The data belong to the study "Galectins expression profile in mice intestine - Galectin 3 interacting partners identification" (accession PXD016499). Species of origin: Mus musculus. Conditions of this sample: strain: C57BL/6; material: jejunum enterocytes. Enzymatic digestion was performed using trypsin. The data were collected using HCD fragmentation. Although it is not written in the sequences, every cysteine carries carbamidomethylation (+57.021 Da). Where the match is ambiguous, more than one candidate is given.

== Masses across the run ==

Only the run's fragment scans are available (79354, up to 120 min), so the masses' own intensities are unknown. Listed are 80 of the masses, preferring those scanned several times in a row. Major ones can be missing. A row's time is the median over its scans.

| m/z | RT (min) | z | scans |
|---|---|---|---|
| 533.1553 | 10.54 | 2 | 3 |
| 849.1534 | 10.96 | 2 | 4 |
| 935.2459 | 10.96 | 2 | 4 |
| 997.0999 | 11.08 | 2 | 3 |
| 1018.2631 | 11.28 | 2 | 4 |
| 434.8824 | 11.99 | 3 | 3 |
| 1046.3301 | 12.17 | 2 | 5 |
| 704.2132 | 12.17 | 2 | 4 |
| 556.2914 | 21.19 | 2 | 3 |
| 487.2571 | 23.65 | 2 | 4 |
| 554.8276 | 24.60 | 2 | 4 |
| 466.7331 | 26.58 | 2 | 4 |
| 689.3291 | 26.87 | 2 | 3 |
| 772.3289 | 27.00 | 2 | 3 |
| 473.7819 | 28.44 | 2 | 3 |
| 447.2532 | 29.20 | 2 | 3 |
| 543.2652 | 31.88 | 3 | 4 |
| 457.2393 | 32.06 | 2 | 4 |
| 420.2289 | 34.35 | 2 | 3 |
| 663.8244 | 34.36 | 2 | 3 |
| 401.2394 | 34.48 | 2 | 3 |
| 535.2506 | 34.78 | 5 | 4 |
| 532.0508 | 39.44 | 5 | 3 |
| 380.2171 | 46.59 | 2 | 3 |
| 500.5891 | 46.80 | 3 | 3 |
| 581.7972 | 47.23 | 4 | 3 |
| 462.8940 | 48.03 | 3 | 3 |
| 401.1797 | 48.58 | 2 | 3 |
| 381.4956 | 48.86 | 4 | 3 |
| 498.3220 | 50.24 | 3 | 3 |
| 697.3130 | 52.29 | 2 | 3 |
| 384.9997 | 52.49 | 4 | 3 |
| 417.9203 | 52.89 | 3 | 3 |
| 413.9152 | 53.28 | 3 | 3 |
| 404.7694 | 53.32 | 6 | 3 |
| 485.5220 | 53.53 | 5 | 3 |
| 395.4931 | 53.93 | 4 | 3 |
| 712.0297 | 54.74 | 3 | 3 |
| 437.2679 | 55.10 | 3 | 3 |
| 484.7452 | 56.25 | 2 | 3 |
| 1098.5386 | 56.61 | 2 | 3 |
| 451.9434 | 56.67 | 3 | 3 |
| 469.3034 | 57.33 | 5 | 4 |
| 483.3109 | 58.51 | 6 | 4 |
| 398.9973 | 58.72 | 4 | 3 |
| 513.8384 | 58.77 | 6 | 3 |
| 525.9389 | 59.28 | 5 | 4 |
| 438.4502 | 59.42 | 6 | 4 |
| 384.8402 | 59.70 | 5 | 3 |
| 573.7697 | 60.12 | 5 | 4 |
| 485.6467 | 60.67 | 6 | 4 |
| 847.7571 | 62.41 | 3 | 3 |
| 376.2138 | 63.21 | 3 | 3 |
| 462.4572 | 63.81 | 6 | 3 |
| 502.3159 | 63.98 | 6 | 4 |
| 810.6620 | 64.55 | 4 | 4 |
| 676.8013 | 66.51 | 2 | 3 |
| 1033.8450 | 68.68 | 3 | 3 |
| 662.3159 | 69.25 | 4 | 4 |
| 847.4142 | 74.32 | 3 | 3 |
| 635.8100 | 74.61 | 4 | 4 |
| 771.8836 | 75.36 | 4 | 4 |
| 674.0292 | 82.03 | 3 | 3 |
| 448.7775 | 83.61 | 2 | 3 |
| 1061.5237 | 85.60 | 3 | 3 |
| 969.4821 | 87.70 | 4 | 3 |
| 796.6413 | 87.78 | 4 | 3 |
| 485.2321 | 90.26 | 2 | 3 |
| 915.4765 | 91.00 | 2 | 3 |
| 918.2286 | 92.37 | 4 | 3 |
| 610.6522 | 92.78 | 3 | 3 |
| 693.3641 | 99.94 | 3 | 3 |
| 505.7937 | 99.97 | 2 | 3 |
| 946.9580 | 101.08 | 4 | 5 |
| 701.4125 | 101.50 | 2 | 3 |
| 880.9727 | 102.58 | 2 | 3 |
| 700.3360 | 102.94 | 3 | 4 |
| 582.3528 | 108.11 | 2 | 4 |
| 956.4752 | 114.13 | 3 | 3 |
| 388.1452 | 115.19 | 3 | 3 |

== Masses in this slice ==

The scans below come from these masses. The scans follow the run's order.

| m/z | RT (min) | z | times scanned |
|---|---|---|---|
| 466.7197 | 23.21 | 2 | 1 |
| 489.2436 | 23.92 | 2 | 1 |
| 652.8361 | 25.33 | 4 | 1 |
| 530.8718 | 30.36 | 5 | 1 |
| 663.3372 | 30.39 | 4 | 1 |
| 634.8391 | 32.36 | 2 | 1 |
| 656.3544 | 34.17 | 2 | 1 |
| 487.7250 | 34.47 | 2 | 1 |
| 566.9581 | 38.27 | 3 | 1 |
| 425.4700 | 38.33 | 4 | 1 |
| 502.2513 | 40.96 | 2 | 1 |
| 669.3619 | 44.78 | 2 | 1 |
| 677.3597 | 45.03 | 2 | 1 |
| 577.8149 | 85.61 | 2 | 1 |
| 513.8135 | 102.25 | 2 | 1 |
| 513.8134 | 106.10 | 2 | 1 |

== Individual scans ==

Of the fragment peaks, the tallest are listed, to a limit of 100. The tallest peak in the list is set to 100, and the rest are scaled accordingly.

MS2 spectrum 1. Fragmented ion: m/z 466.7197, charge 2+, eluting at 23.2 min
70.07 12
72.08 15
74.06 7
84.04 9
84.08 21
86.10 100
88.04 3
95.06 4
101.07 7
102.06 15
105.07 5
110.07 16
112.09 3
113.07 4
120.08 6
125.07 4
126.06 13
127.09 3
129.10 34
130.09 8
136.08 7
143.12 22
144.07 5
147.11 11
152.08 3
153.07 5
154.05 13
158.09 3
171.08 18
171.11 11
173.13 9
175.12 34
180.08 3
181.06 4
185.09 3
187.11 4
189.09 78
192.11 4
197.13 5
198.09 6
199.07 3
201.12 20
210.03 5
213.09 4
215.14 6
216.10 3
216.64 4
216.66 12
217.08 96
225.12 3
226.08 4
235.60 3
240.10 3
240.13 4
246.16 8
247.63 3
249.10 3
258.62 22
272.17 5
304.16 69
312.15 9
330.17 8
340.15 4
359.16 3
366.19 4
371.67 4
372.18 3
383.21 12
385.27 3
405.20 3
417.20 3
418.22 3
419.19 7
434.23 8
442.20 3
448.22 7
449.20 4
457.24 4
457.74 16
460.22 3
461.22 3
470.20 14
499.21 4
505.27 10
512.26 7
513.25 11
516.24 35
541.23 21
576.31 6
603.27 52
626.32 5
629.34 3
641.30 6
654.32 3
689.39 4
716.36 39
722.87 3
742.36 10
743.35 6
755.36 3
Suggested sequence: SEISPDER (confident)
Explained peaks: imm(L/I) (86.10), b2 (217.08), a2 (189.09), y2 (304.16), y5 (603.27), y6 (716.36), y4 (516.24), y1 (175.12), y4^2+ (258.62), int(IS) (201.12), imm(E) (102.06), imm(P) (70.07), int(IS-CO) (173.13), imm(E-H2O) (84.04), b3-H2O (312.15), b3 (330.17), y3 (419.19), int(PD) (213.09), y4-NH3 (499.21), imm(R-NH3) (112.09), b2-H2O (199.07), b4 (417.20), int(SP) (185.09), imm(D) (88.04), y1-NH3 (158.09)

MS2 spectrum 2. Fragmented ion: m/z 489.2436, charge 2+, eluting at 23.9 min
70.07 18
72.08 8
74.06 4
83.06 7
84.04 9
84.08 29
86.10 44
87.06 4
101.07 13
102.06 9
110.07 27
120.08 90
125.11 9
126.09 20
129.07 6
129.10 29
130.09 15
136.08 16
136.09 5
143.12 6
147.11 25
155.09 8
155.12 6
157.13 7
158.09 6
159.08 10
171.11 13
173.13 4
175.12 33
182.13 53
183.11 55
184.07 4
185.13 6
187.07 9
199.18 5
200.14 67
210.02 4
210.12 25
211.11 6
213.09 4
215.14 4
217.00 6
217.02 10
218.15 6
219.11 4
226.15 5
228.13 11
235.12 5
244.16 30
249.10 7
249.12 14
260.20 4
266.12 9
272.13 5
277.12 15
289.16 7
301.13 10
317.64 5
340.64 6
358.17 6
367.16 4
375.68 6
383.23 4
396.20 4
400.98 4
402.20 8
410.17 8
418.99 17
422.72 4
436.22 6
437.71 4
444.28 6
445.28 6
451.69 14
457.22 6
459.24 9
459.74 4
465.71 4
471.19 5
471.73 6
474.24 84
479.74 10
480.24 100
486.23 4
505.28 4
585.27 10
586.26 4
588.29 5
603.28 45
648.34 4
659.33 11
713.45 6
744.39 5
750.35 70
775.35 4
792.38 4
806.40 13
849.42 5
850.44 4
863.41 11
Suggested sequence: QVFEGQNR (confident)
Explained peaks: prec-H2O^2+ (480.24), imm(F) (120.08), y4 (474.24), y6 (750.35), a2 (200.14), y5 (603.28), y1 (175.12), b2-H2O (210.12), int(FE) (277.12), int(FE-CO) (249.12), a1 (101.07), b2 (228.13), y5-H2O (585.27), int(EG-CO) (159.08), imm(E-H2O) (84.04), int(EG) (187.07), imm(E) (102.06), imm(V) (72.08), y2 (289.16), y4-NH3 (457.22), b3-NH3 (358.17), y1-NH3 (158.09), y6^2+ (375.68), b2-NH3 (211.11), y7 (849.42), y2-NH3 (272.13), imm(N) (87.06), y5-NH3 (586.26), b4-H2O (486.23), y6-NH3^2+ (367.16)

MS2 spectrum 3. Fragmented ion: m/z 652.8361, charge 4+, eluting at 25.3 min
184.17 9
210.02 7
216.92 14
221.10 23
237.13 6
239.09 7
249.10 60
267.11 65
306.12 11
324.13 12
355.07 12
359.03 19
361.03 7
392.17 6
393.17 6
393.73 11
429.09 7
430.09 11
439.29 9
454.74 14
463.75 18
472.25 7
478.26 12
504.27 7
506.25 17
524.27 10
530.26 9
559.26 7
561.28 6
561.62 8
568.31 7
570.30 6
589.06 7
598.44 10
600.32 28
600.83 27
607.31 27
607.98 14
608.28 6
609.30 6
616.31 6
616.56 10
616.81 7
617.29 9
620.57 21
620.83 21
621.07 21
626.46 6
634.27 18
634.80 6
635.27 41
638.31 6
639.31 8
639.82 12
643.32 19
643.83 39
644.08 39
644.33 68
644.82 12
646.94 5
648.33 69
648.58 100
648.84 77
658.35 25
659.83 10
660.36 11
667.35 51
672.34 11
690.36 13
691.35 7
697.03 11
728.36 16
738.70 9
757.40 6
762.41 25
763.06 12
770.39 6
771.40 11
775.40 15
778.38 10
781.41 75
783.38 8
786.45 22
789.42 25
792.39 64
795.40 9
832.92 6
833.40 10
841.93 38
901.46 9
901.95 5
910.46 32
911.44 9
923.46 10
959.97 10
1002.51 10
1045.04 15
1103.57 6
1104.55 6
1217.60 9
Suggested sequence: EHGPVGLVHVGAHTNTTDKPREEK (confident)
Explained peaks: prec-NH3^4+ (648.58), prec-NH3^4+ isotope (648.84), y22^3+ (781.41), prec-H2O^4+ (648.33), b2 (267.11), y14^2+ (792.39), b2-H2O (249.10), y15^2+ (841.93), y16^2+ (910.46), y16^3+ (607.31), b8 (789.42), y5 (658.35), y21^3+ (762.41), y6 (786.45), y23^4+ 2nd isotope (621.07), y23^4+ (620.57), y23^4+ isotope (620.83), b9^2+ (463.75), y12^2+ (728.36), y19^2+ (1045.04), b9-H2O^2+ (454.74), b7 (690.36), b3 (324.13), b8-H2O (771.40), y19^3+ (697.03), b7-H2O (672.34), b3-H2O (306.12), y6^2+ (393.73), y8 (1002.51), y15-NH3^2+ (833.40), y17^2+ (959.97), y11^2+ (659.83), y7 (901.46), b16-NH3^2+ (795.40), y10 (1217.60), y15^3+ (561.62), y14-H2O^2+ (783.38), b12-H2O^2+ (568.31), b10-H2O^2+ (504.27), b6-H2O (559.26), y10^2+ (609.30), y15-H2O^2+ (832.92), y9 (1103.57), int(VH) (237.13), y16-NH3^2+ (901.95)

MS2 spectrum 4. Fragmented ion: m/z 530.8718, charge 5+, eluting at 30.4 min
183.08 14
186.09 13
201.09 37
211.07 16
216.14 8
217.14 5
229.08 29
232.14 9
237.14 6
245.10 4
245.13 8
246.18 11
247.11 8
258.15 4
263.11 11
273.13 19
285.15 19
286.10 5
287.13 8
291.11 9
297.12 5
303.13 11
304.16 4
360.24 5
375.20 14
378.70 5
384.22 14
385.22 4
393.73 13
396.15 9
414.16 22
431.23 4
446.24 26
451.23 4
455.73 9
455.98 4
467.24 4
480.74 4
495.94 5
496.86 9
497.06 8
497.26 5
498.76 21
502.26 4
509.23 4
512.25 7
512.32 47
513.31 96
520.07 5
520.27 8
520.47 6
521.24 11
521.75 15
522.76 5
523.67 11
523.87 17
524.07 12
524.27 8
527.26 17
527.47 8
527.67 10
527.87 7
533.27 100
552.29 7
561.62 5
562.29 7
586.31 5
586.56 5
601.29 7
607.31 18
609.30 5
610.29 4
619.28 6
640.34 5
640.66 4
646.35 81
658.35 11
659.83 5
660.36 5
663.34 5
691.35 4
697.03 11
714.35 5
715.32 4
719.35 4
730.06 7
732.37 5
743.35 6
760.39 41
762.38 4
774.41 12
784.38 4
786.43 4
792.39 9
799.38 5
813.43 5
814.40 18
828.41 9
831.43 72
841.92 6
Suggested sequence: (+42.01)-EHGPVGLVHVGAHTNTTDKPREEK (possible)
Explained peaks: b8 (831.43), y16^3+ (607.31), y6^2+ (393.73), y5 (658.35), y19^3+ (697.03), prec-NH3^5+ isotope (527.67), b2-H2O (291.11), y14^2+ (792.39), prec-NH3^5+ (527.47), prec-NH3^5+ 2nd isotope (527.87), y9^2+ (552.29), y20^3+ (730.06), b6 (619.28), y15^2+ (841.92), y15^3+ (561.62), b7 (732.37), b8-H2O (813.43), y11^2+ (659.83), prec^4+ (663.34), b7-H2O (714.35), y2-H2O (258.15), y6-NH3^2+ (385.22), y12-H2O^2+ (719.35)

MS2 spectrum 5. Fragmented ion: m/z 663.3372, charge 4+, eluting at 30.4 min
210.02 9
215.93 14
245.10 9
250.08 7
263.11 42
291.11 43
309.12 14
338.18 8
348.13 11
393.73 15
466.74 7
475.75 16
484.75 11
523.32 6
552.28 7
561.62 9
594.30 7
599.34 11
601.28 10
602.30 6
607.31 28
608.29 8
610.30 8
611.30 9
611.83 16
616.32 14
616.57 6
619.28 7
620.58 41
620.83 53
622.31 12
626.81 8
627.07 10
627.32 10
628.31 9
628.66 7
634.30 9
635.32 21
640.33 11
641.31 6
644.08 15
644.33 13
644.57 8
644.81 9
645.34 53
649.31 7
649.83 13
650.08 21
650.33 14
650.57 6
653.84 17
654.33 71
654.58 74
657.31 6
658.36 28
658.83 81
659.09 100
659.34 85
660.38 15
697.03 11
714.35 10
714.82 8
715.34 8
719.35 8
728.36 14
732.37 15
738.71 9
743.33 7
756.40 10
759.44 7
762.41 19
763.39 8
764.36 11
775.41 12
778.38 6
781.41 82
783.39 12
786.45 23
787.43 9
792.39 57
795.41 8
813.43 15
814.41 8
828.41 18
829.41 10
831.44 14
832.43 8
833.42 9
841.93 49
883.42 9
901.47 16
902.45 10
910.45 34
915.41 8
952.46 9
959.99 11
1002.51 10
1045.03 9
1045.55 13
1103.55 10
Suggested sequence: (+42.01)-EHGPVGLVHVGAHTNTTDKPREEK (unlikely)
Explained peaks: prec-NH3^4+ (659.09), prec-NH3^4+ isotope (659.34), y22^3+ (781.41), prec-H2O^4+ (658.83), y14^2+ (792.39), y23^4+ isotope (620.83), y15^2+ (841.93), b2-H2O (291.11), y23^4+ (620.58), y16^2+ (910.45), y5 (658.36), y16^3+ (607.31), y6 (786.45), y21^3+ (762.41), b9-H2O^2+ (475.75), y7 (901.47), y6^2+ (393.73), b7 (732.37), b8-H2O (813.43), b2 (309.12), b8 (831.44), y12^2+ (728.36), y14-H2O^2+ (783.39), b18^3+ (622.31), b9^2+ (484.75), b3-H2O (348.13), y17^2+ (959.99), y17^3+ (640.33), y19^3+ (697.03), b7-H2O (714.35), y8 (1002.51), y9 (1103.55), y19^2+ (1045.03), y15-NH3^2+ (833.42), y15^3+ (561.62), y12-H2O^2+ (719.35), b6 (619.28), y9^2+ (552.28), y5-NH3 (641.31)

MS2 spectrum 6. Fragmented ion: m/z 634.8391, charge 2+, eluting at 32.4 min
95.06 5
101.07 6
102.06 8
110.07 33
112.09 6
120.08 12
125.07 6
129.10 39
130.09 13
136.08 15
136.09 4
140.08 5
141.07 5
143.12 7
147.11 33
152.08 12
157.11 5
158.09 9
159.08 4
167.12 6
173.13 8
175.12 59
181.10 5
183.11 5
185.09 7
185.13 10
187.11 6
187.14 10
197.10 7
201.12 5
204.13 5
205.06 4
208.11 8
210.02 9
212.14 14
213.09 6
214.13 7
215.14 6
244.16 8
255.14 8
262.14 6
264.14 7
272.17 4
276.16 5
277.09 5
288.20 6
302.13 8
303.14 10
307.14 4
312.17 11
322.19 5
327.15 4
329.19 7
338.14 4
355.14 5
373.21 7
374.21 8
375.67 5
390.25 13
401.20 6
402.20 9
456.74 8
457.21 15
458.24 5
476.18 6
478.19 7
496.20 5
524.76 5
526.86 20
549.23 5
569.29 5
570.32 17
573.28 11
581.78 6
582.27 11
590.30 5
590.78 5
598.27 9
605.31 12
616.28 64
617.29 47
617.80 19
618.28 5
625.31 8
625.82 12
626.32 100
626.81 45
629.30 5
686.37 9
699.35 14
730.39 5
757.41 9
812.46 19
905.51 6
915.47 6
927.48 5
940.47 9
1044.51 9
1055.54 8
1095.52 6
Suggested sequence: GRQDLEIQGPR (confident)
Explained peaks: prec-NH3^2+ (626.32), y1 (175.12), y7 (812.46), y5 (570.32), b4 (457.21), b6 (699.35), prec-H2O^2+ (625.82), y3-NH3 (312.17), y1-NH3 (158.09), b8 (940.47), imm(E) (102.06), y2-NH3 (255.14), y9 (1055.54), y3 (329.19), b2-NH3 (197.10), b2 (214.13), imm(Q) (101.07), imm(R-NH3) (112.09), y1-H2O (157.11), y8 (927.48), y2 (272.17)

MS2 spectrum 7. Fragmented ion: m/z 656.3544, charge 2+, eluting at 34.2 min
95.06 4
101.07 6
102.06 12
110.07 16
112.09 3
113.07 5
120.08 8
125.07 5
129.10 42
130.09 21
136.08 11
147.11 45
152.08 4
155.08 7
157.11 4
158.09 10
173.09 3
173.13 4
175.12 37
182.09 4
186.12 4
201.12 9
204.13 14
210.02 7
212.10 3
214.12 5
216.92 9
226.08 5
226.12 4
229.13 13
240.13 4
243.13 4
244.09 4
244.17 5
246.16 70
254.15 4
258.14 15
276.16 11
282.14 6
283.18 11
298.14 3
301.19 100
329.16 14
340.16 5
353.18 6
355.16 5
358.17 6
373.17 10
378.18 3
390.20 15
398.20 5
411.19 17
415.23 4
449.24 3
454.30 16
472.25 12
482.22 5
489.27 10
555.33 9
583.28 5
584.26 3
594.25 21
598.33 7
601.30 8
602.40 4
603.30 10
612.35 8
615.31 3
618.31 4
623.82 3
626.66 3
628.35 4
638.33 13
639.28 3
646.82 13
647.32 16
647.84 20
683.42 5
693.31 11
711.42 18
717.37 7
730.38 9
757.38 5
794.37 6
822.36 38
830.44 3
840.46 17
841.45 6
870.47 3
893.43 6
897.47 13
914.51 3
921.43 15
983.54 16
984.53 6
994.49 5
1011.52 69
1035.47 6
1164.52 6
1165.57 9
Suggested sequence: RGDIIGVEGNPGK (confident)
Explained peaks: y3 (301.19), b10 (1011.52), y1 (147.11), y1-H2O (129.10), y1-NH3 (130.09), prec-NH3^2+ (647.84), b7 (711.42), b8 (840.46), y10 (983.54), b3 (329.16), y2 (204.13), b9 (897.47), y5 (472.25), imm(E) (102.06), y3-H2O (283.18), b5 (555.33), y6 (601.30), b6 (612.35), y6-H2O (583.28), y4-NH3 (398.20), b10-NH3 (994.49), a7 (683.42), y8 (757.38), y4 (415.23), y2-H2O (186.12), y9 (870.47), b9^2+ (449.24), y6-NH3 (584.26), imm(R-NH3) (112.09)

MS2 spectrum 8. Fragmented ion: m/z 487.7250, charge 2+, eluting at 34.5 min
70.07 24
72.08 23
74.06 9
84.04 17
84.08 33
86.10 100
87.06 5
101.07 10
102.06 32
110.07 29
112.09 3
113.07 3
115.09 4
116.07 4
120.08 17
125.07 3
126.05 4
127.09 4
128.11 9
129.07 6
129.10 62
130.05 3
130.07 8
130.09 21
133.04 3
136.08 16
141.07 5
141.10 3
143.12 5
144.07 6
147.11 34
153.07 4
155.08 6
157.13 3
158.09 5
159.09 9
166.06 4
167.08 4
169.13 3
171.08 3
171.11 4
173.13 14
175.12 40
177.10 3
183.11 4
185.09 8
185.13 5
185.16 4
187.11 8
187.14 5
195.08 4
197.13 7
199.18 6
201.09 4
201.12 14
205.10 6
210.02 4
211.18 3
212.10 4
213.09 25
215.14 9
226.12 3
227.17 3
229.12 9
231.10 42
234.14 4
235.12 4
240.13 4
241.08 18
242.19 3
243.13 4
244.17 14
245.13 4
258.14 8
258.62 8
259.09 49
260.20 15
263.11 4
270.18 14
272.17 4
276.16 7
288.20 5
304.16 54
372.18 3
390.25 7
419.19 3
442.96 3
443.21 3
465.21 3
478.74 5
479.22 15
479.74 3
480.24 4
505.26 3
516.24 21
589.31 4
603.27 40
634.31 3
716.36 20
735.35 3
Against scan 1, the neutral mass is about 42.01 Da heavier. Shared peaks include scan 1's y1, y2, y3, y4, y4^2+, y5 and y6. Shifted by that mass: scan 1's b2 to 259.09, b3 to 372.18.
Suggested sequence: (+42.01)-SEISPDER (probable)
Explained peaks: imm(L/I) (86.10), y2 (304.16), b2 (259.09), a2 (231.10), y1 (175.12), y5 (603.27), a1 (102.06), int(PD) (213.09), imm(P) (70.07), y4 (516.24), y6 (716.36), b2-H2O (241.08), imm(E-H2O) (84.04), int(IS-CO) (173.13), int(IS) (201.12), int(EI-CO) (215.14), int(SP) (185.09), y4^2+ (258.62), y1-NH3 (158.09), int(EI) (243.13), int(IS-H2O) (183.11), int(SP-H2O) (167.08), imm(R-NH3) (112.09), b1 (130.05), b3 (372.18), y3 (419.19)

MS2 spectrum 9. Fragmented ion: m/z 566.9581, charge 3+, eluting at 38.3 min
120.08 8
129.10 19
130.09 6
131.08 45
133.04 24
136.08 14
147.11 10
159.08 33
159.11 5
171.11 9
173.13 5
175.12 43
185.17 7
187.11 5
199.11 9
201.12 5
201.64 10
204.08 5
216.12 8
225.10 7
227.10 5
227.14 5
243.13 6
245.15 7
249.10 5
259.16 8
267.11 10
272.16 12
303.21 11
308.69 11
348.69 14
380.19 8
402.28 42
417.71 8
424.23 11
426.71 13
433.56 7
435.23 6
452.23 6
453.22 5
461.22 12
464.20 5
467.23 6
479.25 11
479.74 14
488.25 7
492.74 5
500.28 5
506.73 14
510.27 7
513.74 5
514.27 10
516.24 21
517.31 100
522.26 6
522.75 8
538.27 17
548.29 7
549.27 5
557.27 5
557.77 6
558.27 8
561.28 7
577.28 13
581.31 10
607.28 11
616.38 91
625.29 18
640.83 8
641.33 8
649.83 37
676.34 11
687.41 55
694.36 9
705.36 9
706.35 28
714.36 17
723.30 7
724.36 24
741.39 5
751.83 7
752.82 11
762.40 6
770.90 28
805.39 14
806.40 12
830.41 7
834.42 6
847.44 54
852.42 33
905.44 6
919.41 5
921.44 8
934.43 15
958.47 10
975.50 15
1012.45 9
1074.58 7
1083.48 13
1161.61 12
Suggested sequence: SALEHSVQCAVDVKR (confident)
Explained peaks: y4 (517.31), y5 (616.38), y6 (687.41), y7 (847.44), a2 (131.08), y1 (175.12), y3 (402.28), y11^2+ (649.83), b8 (852.42), b2 (159.08), b7-H2O (706.35), y13^2+ (770.90), b7 (724.36), imm(C(cam)) (133.04), b6 (625.29), y12^2+ (714.36), b5 (538.27), y8 (975.50), b9^2+ (506.73), y8-NH3^2+ (479.74), b8^2+ (426.71), b10 (1083.48), y10 (1161.61), b3 (272.16), y7^2+ (424.23), y2 (303.21), b6-H2O (607.28), y5^2+ (308.69), y8-H2O^2+ (479.25), int(EH) (267.11), y3^2+ (201.64), y10^2+ (581.31), y13^3+ (514.27), y8-NH3 (958.47), int(AV) (171.11), b9 (1012.45), y11-NH3^2+ (641.33), int(LEH) (380.19), y11-H2O^2+ (640.83), y4^2+ (259.16), b8-H2O^2+ (417.71), int(HS) (225.10), y9 (1074.58), y8^2+ (488.25), a5 (510.27), prec-NH3^3+ (561.28), y7-NH3 (830.41), int(HSVQ) (452.23), b8-H2O (834.42), int(LE) (243.13), int(LEHS) (467.23), y4-NH3 (500.28), int(SV-CO) (159.11), int(SV) (187.11), int(EH-H2O) (249.10)
Further peaks fit a co-eluting peptide: TPEEVICER/2 at m/z 566.77, with b2 (199.11), y4 (577.28), y5 (676.34), y6 (805.39), y7 (934.43)

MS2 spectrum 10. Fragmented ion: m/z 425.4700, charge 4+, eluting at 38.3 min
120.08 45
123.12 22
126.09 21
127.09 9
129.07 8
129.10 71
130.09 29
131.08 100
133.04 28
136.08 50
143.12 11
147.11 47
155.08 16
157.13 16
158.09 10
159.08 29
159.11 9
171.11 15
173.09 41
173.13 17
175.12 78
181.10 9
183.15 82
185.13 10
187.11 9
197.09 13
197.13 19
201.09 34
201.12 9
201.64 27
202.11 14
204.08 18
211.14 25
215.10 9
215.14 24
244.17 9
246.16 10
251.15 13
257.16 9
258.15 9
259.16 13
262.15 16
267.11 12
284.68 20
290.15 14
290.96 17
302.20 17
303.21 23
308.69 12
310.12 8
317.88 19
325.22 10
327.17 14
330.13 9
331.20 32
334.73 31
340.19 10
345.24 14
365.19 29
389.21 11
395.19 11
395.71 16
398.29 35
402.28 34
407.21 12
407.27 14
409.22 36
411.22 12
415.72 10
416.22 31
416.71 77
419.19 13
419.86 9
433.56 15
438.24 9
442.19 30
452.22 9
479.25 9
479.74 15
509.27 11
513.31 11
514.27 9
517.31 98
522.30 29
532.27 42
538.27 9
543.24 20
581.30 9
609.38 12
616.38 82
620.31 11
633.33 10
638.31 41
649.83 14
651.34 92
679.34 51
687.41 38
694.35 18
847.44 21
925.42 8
The same neutral mass as scan 9, at another charge and at about the same time. The peaks in common include scan 9's y4^2+, y5, y5^2+, y6, y7, y10^2+, y11^2+ and y13^3+.
Suggested sequence: SALEHSVQCAVDVKR (confident)
Explained peaks: a2 (131.08), y4 (517.31), y5 (616.38), y1 (175.12), y6 (687.41), y3 (402.28), b2 (159.08), imm(C(cam)) (133.04), y3^2+ (201.64), y7 (847.44), y8-NH3^2+ (479.74), y11^3+ (433.56), y11^2+ (649.83), y4^2+ (259.16), y5^2+ (308.69), y7-NH3^2+ (415.72), y1-NH3 (158.09), y10^2+ (581.30), y8-H2O^2+ (479.25), int(HSVQ) (452.22), y13^3+ (514.27), b5 (538.27), a3 (244.17)

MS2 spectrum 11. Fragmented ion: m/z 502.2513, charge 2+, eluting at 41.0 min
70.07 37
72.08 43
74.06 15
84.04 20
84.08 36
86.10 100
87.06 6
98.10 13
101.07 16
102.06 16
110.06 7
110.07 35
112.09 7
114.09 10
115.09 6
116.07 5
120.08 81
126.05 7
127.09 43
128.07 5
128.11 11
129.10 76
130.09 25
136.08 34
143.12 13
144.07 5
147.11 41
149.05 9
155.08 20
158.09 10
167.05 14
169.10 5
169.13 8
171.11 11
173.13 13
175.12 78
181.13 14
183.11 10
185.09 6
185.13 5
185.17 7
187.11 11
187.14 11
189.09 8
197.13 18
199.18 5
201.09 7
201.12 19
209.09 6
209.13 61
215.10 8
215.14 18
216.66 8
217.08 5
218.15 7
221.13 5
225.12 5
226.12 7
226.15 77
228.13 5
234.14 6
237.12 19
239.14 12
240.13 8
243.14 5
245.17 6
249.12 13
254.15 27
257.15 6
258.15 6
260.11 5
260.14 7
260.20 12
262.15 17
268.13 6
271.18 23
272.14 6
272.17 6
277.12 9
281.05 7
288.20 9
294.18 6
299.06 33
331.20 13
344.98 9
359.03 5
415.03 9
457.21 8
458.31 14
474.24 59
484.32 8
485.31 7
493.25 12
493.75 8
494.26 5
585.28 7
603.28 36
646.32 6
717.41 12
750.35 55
Against scan 2, this peptide measures about 26.02 Da heavier. Recurring here: that scan's y1, y4, y5 and y6. Moved by the same mass: that scan's b2 to 254.15.
Suggested sequence: (+26.02)-QVFEGQNR (probable)
Explained peaks: imm(F) (120.08), y1 (175.12), a2 (226.15), y4 (474.24), y6 (750.35), a1 (127.09), imm(V) (72.08), y5 (603.28), b2 (254.15), b1 (155.08), imm(E-H2O) (84.04), b2-NH3 (237.12), imm(E) (102.06), imm(Q) (101.07), y1-NH3 (158.09), y4-NH3 (457.21), imm(R-NH3) (112.09), y5-H2O (585.28), y2-NH3 (272.14), imm(N) (87.06)

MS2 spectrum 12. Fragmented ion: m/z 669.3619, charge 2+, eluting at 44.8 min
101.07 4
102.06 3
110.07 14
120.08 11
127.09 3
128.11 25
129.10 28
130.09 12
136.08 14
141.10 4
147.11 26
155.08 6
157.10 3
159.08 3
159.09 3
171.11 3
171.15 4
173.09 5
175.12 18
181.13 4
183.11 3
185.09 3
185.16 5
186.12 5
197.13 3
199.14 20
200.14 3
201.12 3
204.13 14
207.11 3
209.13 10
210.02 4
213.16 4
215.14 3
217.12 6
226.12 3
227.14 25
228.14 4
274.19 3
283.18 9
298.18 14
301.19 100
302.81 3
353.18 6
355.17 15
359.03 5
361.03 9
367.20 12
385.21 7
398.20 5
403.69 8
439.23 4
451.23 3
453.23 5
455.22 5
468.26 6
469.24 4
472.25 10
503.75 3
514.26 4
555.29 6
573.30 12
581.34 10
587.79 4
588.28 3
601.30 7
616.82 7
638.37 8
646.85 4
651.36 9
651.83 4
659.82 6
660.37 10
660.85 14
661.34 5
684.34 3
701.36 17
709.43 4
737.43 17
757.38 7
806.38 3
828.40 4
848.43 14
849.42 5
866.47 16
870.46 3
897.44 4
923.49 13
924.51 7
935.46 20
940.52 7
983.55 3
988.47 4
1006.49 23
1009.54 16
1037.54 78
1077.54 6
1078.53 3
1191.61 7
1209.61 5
Compared with scan 7, this peptide measures about 26.01 Da heavier. Recurring here: scan 7's y1, y2, y3, y5, y6, y8, y9 and y10. Shifted by that mass: scan 7's b3 to 355.17, b5 to 581.34, b6 to 638.37, b7 to 737.43, b8 to 866.47.
Suggested sequence: (+26.02)-RGDIIGVEGNPGK (likely)
Explained peaks: y3 (301.19), b10 (1037.54), y1-H2O (129.10), y1 (147.11), b7 (737.43), a10 (1009.54), b8 (866.47), b3 (355.17), y2 (204.13), prec-NH3^2+ (660.85), b9 (923.49), y1-NH3 (130.09), b5 (581.34), y5 (472.25), y3-H2O (283.18), b6 (638.37), y8 (757.38), y6 (601.30), b12 (1191.61), int(PG) (155.08), b4 (468.26), y4-NH3 (398.20), y2-H2O (186.12), y5-NH3 (455.22), b12-NH3^2+ (587.79), imm(E) (102.06), y9 (870.46), int(PG-CO) (127.09), int(IG) (171.11), y10 (983.55), b4-NH3 (451.23), int(GV) (157.10)

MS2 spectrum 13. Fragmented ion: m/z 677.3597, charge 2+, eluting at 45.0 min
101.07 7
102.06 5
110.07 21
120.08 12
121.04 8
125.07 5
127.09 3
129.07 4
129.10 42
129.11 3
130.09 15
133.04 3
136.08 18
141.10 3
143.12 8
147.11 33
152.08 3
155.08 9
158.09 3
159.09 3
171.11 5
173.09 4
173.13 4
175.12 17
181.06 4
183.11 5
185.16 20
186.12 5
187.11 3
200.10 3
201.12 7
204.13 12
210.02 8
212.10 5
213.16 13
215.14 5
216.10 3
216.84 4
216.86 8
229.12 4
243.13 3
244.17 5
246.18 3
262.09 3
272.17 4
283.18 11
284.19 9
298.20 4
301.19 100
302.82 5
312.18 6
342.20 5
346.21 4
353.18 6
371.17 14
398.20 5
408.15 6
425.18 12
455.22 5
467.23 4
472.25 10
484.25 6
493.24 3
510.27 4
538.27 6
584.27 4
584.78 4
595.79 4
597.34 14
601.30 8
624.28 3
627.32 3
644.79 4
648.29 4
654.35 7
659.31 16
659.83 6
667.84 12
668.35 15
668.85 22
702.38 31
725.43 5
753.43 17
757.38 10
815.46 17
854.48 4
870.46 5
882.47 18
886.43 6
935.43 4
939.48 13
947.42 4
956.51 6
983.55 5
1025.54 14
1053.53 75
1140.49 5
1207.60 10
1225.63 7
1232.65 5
Relative to scan 7, the neutral mass is about 42.01 Da heavier. Recurring here: that scan's y1, y2, y3, y5, y6, y8, y9 and y10. Shifted by that mass: scan 7's b3 to 371.17, b5 to 597.34, b6 to 654.35, b7 to 753.43, b8 to 882.47.
Suggested sequence: (+42.01)-RGDIIGVEGNPGK (likely)
Explained peaks: y3 (301.19), b10 (1053.53), y1-H2O (129.10), y1 (147.11), prec-NH3^2+ (668.85), b8 (882.47), b7 (753.43), y1-NH3 (130.09), prec-H2O^2+ (668.35), b3 (371.17), a10 (1025.54), b5 (597.34), b9 (939.48), y2 (204.13), y3-H2O (283.18), b12 (1207.60), y5 (472.25), y8 (757.38), int(PG) (155.08), int(IG-CO) (143.12), y6 (601.30), b6 (654.35), int(DI-CO) (201.12), b4 (484.25), a7 (725.43), y2-H2O (186.12), int(IG) (171.11), y4-NH3 (398.20), int(DII) (342.20), y5-NH3 (455.22), y10 (983.55), int(NP) (212.10), imm(E) (102.06), y9 (870.46), b12-NH3^2+ (595.79), b4-NH3 (467.23), y6-NH3 (584.27), a8 (854.48), int(DI) (229.12), int(PG-CO) (127.09), y2-NH3 (187.11), imm(R) (129.11)

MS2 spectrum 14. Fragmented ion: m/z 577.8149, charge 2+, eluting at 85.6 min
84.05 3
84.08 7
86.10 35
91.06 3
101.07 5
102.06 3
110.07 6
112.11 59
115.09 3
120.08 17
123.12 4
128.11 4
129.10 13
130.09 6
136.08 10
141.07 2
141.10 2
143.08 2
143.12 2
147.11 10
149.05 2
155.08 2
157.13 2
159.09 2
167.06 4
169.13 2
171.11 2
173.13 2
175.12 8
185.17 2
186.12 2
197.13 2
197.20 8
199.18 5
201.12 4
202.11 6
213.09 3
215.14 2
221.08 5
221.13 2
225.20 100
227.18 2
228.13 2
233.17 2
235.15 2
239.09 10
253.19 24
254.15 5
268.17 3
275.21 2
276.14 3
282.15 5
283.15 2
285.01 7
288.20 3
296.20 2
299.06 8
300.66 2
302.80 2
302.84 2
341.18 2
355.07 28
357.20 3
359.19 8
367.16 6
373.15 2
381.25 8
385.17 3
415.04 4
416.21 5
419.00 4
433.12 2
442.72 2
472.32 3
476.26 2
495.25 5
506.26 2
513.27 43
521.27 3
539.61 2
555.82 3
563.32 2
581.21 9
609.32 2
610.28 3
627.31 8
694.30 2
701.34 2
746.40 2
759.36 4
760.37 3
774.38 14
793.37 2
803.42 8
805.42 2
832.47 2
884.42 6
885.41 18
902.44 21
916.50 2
Suggested sequence: (+26.02)-IIQFNPGPDK (likely)
Explained peaks: a2 (225.20), a1 (112.11), y5 (513.27), imm(L/I) (86.10), b2 (253.19), y8 (902.44), y8-NH3 (885.41), imm(F) (120.08), y7 (774.38), y1-H2O (129.10), y1 (147.11), b3 (381.25), y6 (627.31), y3 (359.19), imm(K-NH3) (84.08), y8-H2O (884.42), int(PGPD) (367.16), y1-NH3 (130.09), y4 (416.21), y5-H2O (495.25), imm(Q) (101.07), int(PD) (213.09), y6-NH3 (610.28), imm(Q-NH3) (84.05), int(QF) (276.14), int(PG) (155.08), y3-H2O (341.18), y8-H2O^2+ (442.72)

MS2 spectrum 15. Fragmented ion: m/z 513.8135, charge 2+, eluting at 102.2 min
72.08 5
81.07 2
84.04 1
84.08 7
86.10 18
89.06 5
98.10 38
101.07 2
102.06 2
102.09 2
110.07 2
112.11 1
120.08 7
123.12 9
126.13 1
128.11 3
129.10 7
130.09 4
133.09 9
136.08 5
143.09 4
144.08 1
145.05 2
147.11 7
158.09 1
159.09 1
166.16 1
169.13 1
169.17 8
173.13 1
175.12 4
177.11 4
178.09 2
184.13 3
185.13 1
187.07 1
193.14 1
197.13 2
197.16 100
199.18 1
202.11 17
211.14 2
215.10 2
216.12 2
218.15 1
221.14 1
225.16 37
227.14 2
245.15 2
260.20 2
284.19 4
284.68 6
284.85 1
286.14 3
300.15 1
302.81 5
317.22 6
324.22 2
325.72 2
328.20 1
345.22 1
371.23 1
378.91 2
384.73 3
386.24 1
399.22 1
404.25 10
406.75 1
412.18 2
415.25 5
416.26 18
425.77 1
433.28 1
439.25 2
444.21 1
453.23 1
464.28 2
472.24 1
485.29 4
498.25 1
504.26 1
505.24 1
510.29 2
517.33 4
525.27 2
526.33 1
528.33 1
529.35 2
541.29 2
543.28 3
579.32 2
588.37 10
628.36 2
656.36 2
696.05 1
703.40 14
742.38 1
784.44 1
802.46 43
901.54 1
Suggested sequence: (+26.02)-VVVDALSGLK (likely)
Explained peaks: a2 (197.16), y8 (802.46), a1 (98.10), b2 (225.16), imm(L/I) (86.10), y7 (703.40), y4 (404.25), y6 (588.37), y1-H2O (129.10), y1 (147.11), imm(K-NH3) (84.08), y3 (317.22), imm(V) (72.08), y5 (517.33), y1-NH3 (130.09), int(VDA) (286.14), b3 (324.22), y2 (260.20), b4 (439.25), b5 (510.29), int(VD) (215.10), int(DAL) (300.15), int(DA) (187.07), y4-H2O (386.24), int(LSGL) (371.23), int(VDAL) (399.22), int(AL) (185.13)

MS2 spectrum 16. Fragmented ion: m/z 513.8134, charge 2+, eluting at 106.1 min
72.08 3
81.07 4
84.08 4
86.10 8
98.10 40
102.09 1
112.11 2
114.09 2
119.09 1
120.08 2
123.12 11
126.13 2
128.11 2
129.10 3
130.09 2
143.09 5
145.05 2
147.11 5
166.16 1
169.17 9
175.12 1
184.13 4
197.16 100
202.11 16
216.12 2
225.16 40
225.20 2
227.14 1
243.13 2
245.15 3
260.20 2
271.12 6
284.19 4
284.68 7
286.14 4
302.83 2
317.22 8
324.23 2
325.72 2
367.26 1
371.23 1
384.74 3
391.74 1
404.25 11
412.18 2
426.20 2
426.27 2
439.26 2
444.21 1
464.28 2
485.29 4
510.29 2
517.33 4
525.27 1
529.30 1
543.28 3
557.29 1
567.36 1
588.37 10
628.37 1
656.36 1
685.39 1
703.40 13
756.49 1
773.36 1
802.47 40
Suggested sequence: (+26.02)-VVVDALSGLK (likely)
Explained peaks: a2 (197.16), b2 (225.16), y8 (802.47), a1 (98.10), y7 (703.40), y4 (404.25), y6 (588.37), y3 (317.22), imm(L/I) (86.10), y1 (147.11), int(VDA) (286.14), y5 (517.33), imm(K-NH3) (84.08), y1-H2O (129.10), imm(V) (72.08), y2 (260.20), b3 (324.23), b5 (510.29), b4 (439.26), y1-NH3 (130.09), y7-H2O (685.39), int(LSGL) (371.23)

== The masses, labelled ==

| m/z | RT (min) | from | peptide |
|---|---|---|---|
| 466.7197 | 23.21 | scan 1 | SEISPDER |
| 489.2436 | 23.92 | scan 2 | QVFEGQNR |
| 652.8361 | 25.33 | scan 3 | EHGPVGLVHVGAHTNTTDKPREEK |
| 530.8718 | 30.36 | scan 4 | (+42.01)-EHGPVGLVHVGAHTNTTDKPREEK (only a guess) |
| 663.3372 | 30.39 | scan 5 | (+42.01)-EHGPVGLVHVGAHTNTTDKPREEK (only a guess) |
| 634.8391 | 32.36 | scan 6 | GRQDLEIQGPR |
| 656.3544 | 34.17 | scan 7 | RGDIIGVEGNPGK |
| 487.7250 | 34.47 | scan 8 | (+42.01)-SEISPDER |
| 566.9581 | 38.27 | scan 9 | SALEHSVQCAVDVKR |
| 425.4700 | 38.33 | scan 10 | SALEHSVQCAVDVKR |
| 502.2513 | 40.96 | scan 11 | (+26.02)-QVFEGQNR |
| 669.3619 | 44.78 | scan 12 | (+26.02)-RGDIIGVEGNPGK (uncertain) |
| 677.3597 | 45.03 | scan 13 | (+42.01)-RGDIIGVEGNPGK (uncertain) |
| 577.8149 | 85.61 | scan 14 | (+26.02)-IIQFNPGPDK (uncertain) |
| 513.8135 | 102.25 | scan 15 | (+26.02)-VVVDALSGLK (uncertain) |
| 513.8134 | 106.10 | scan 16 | (+26.02)-VVVDALSGLK (uncertain) |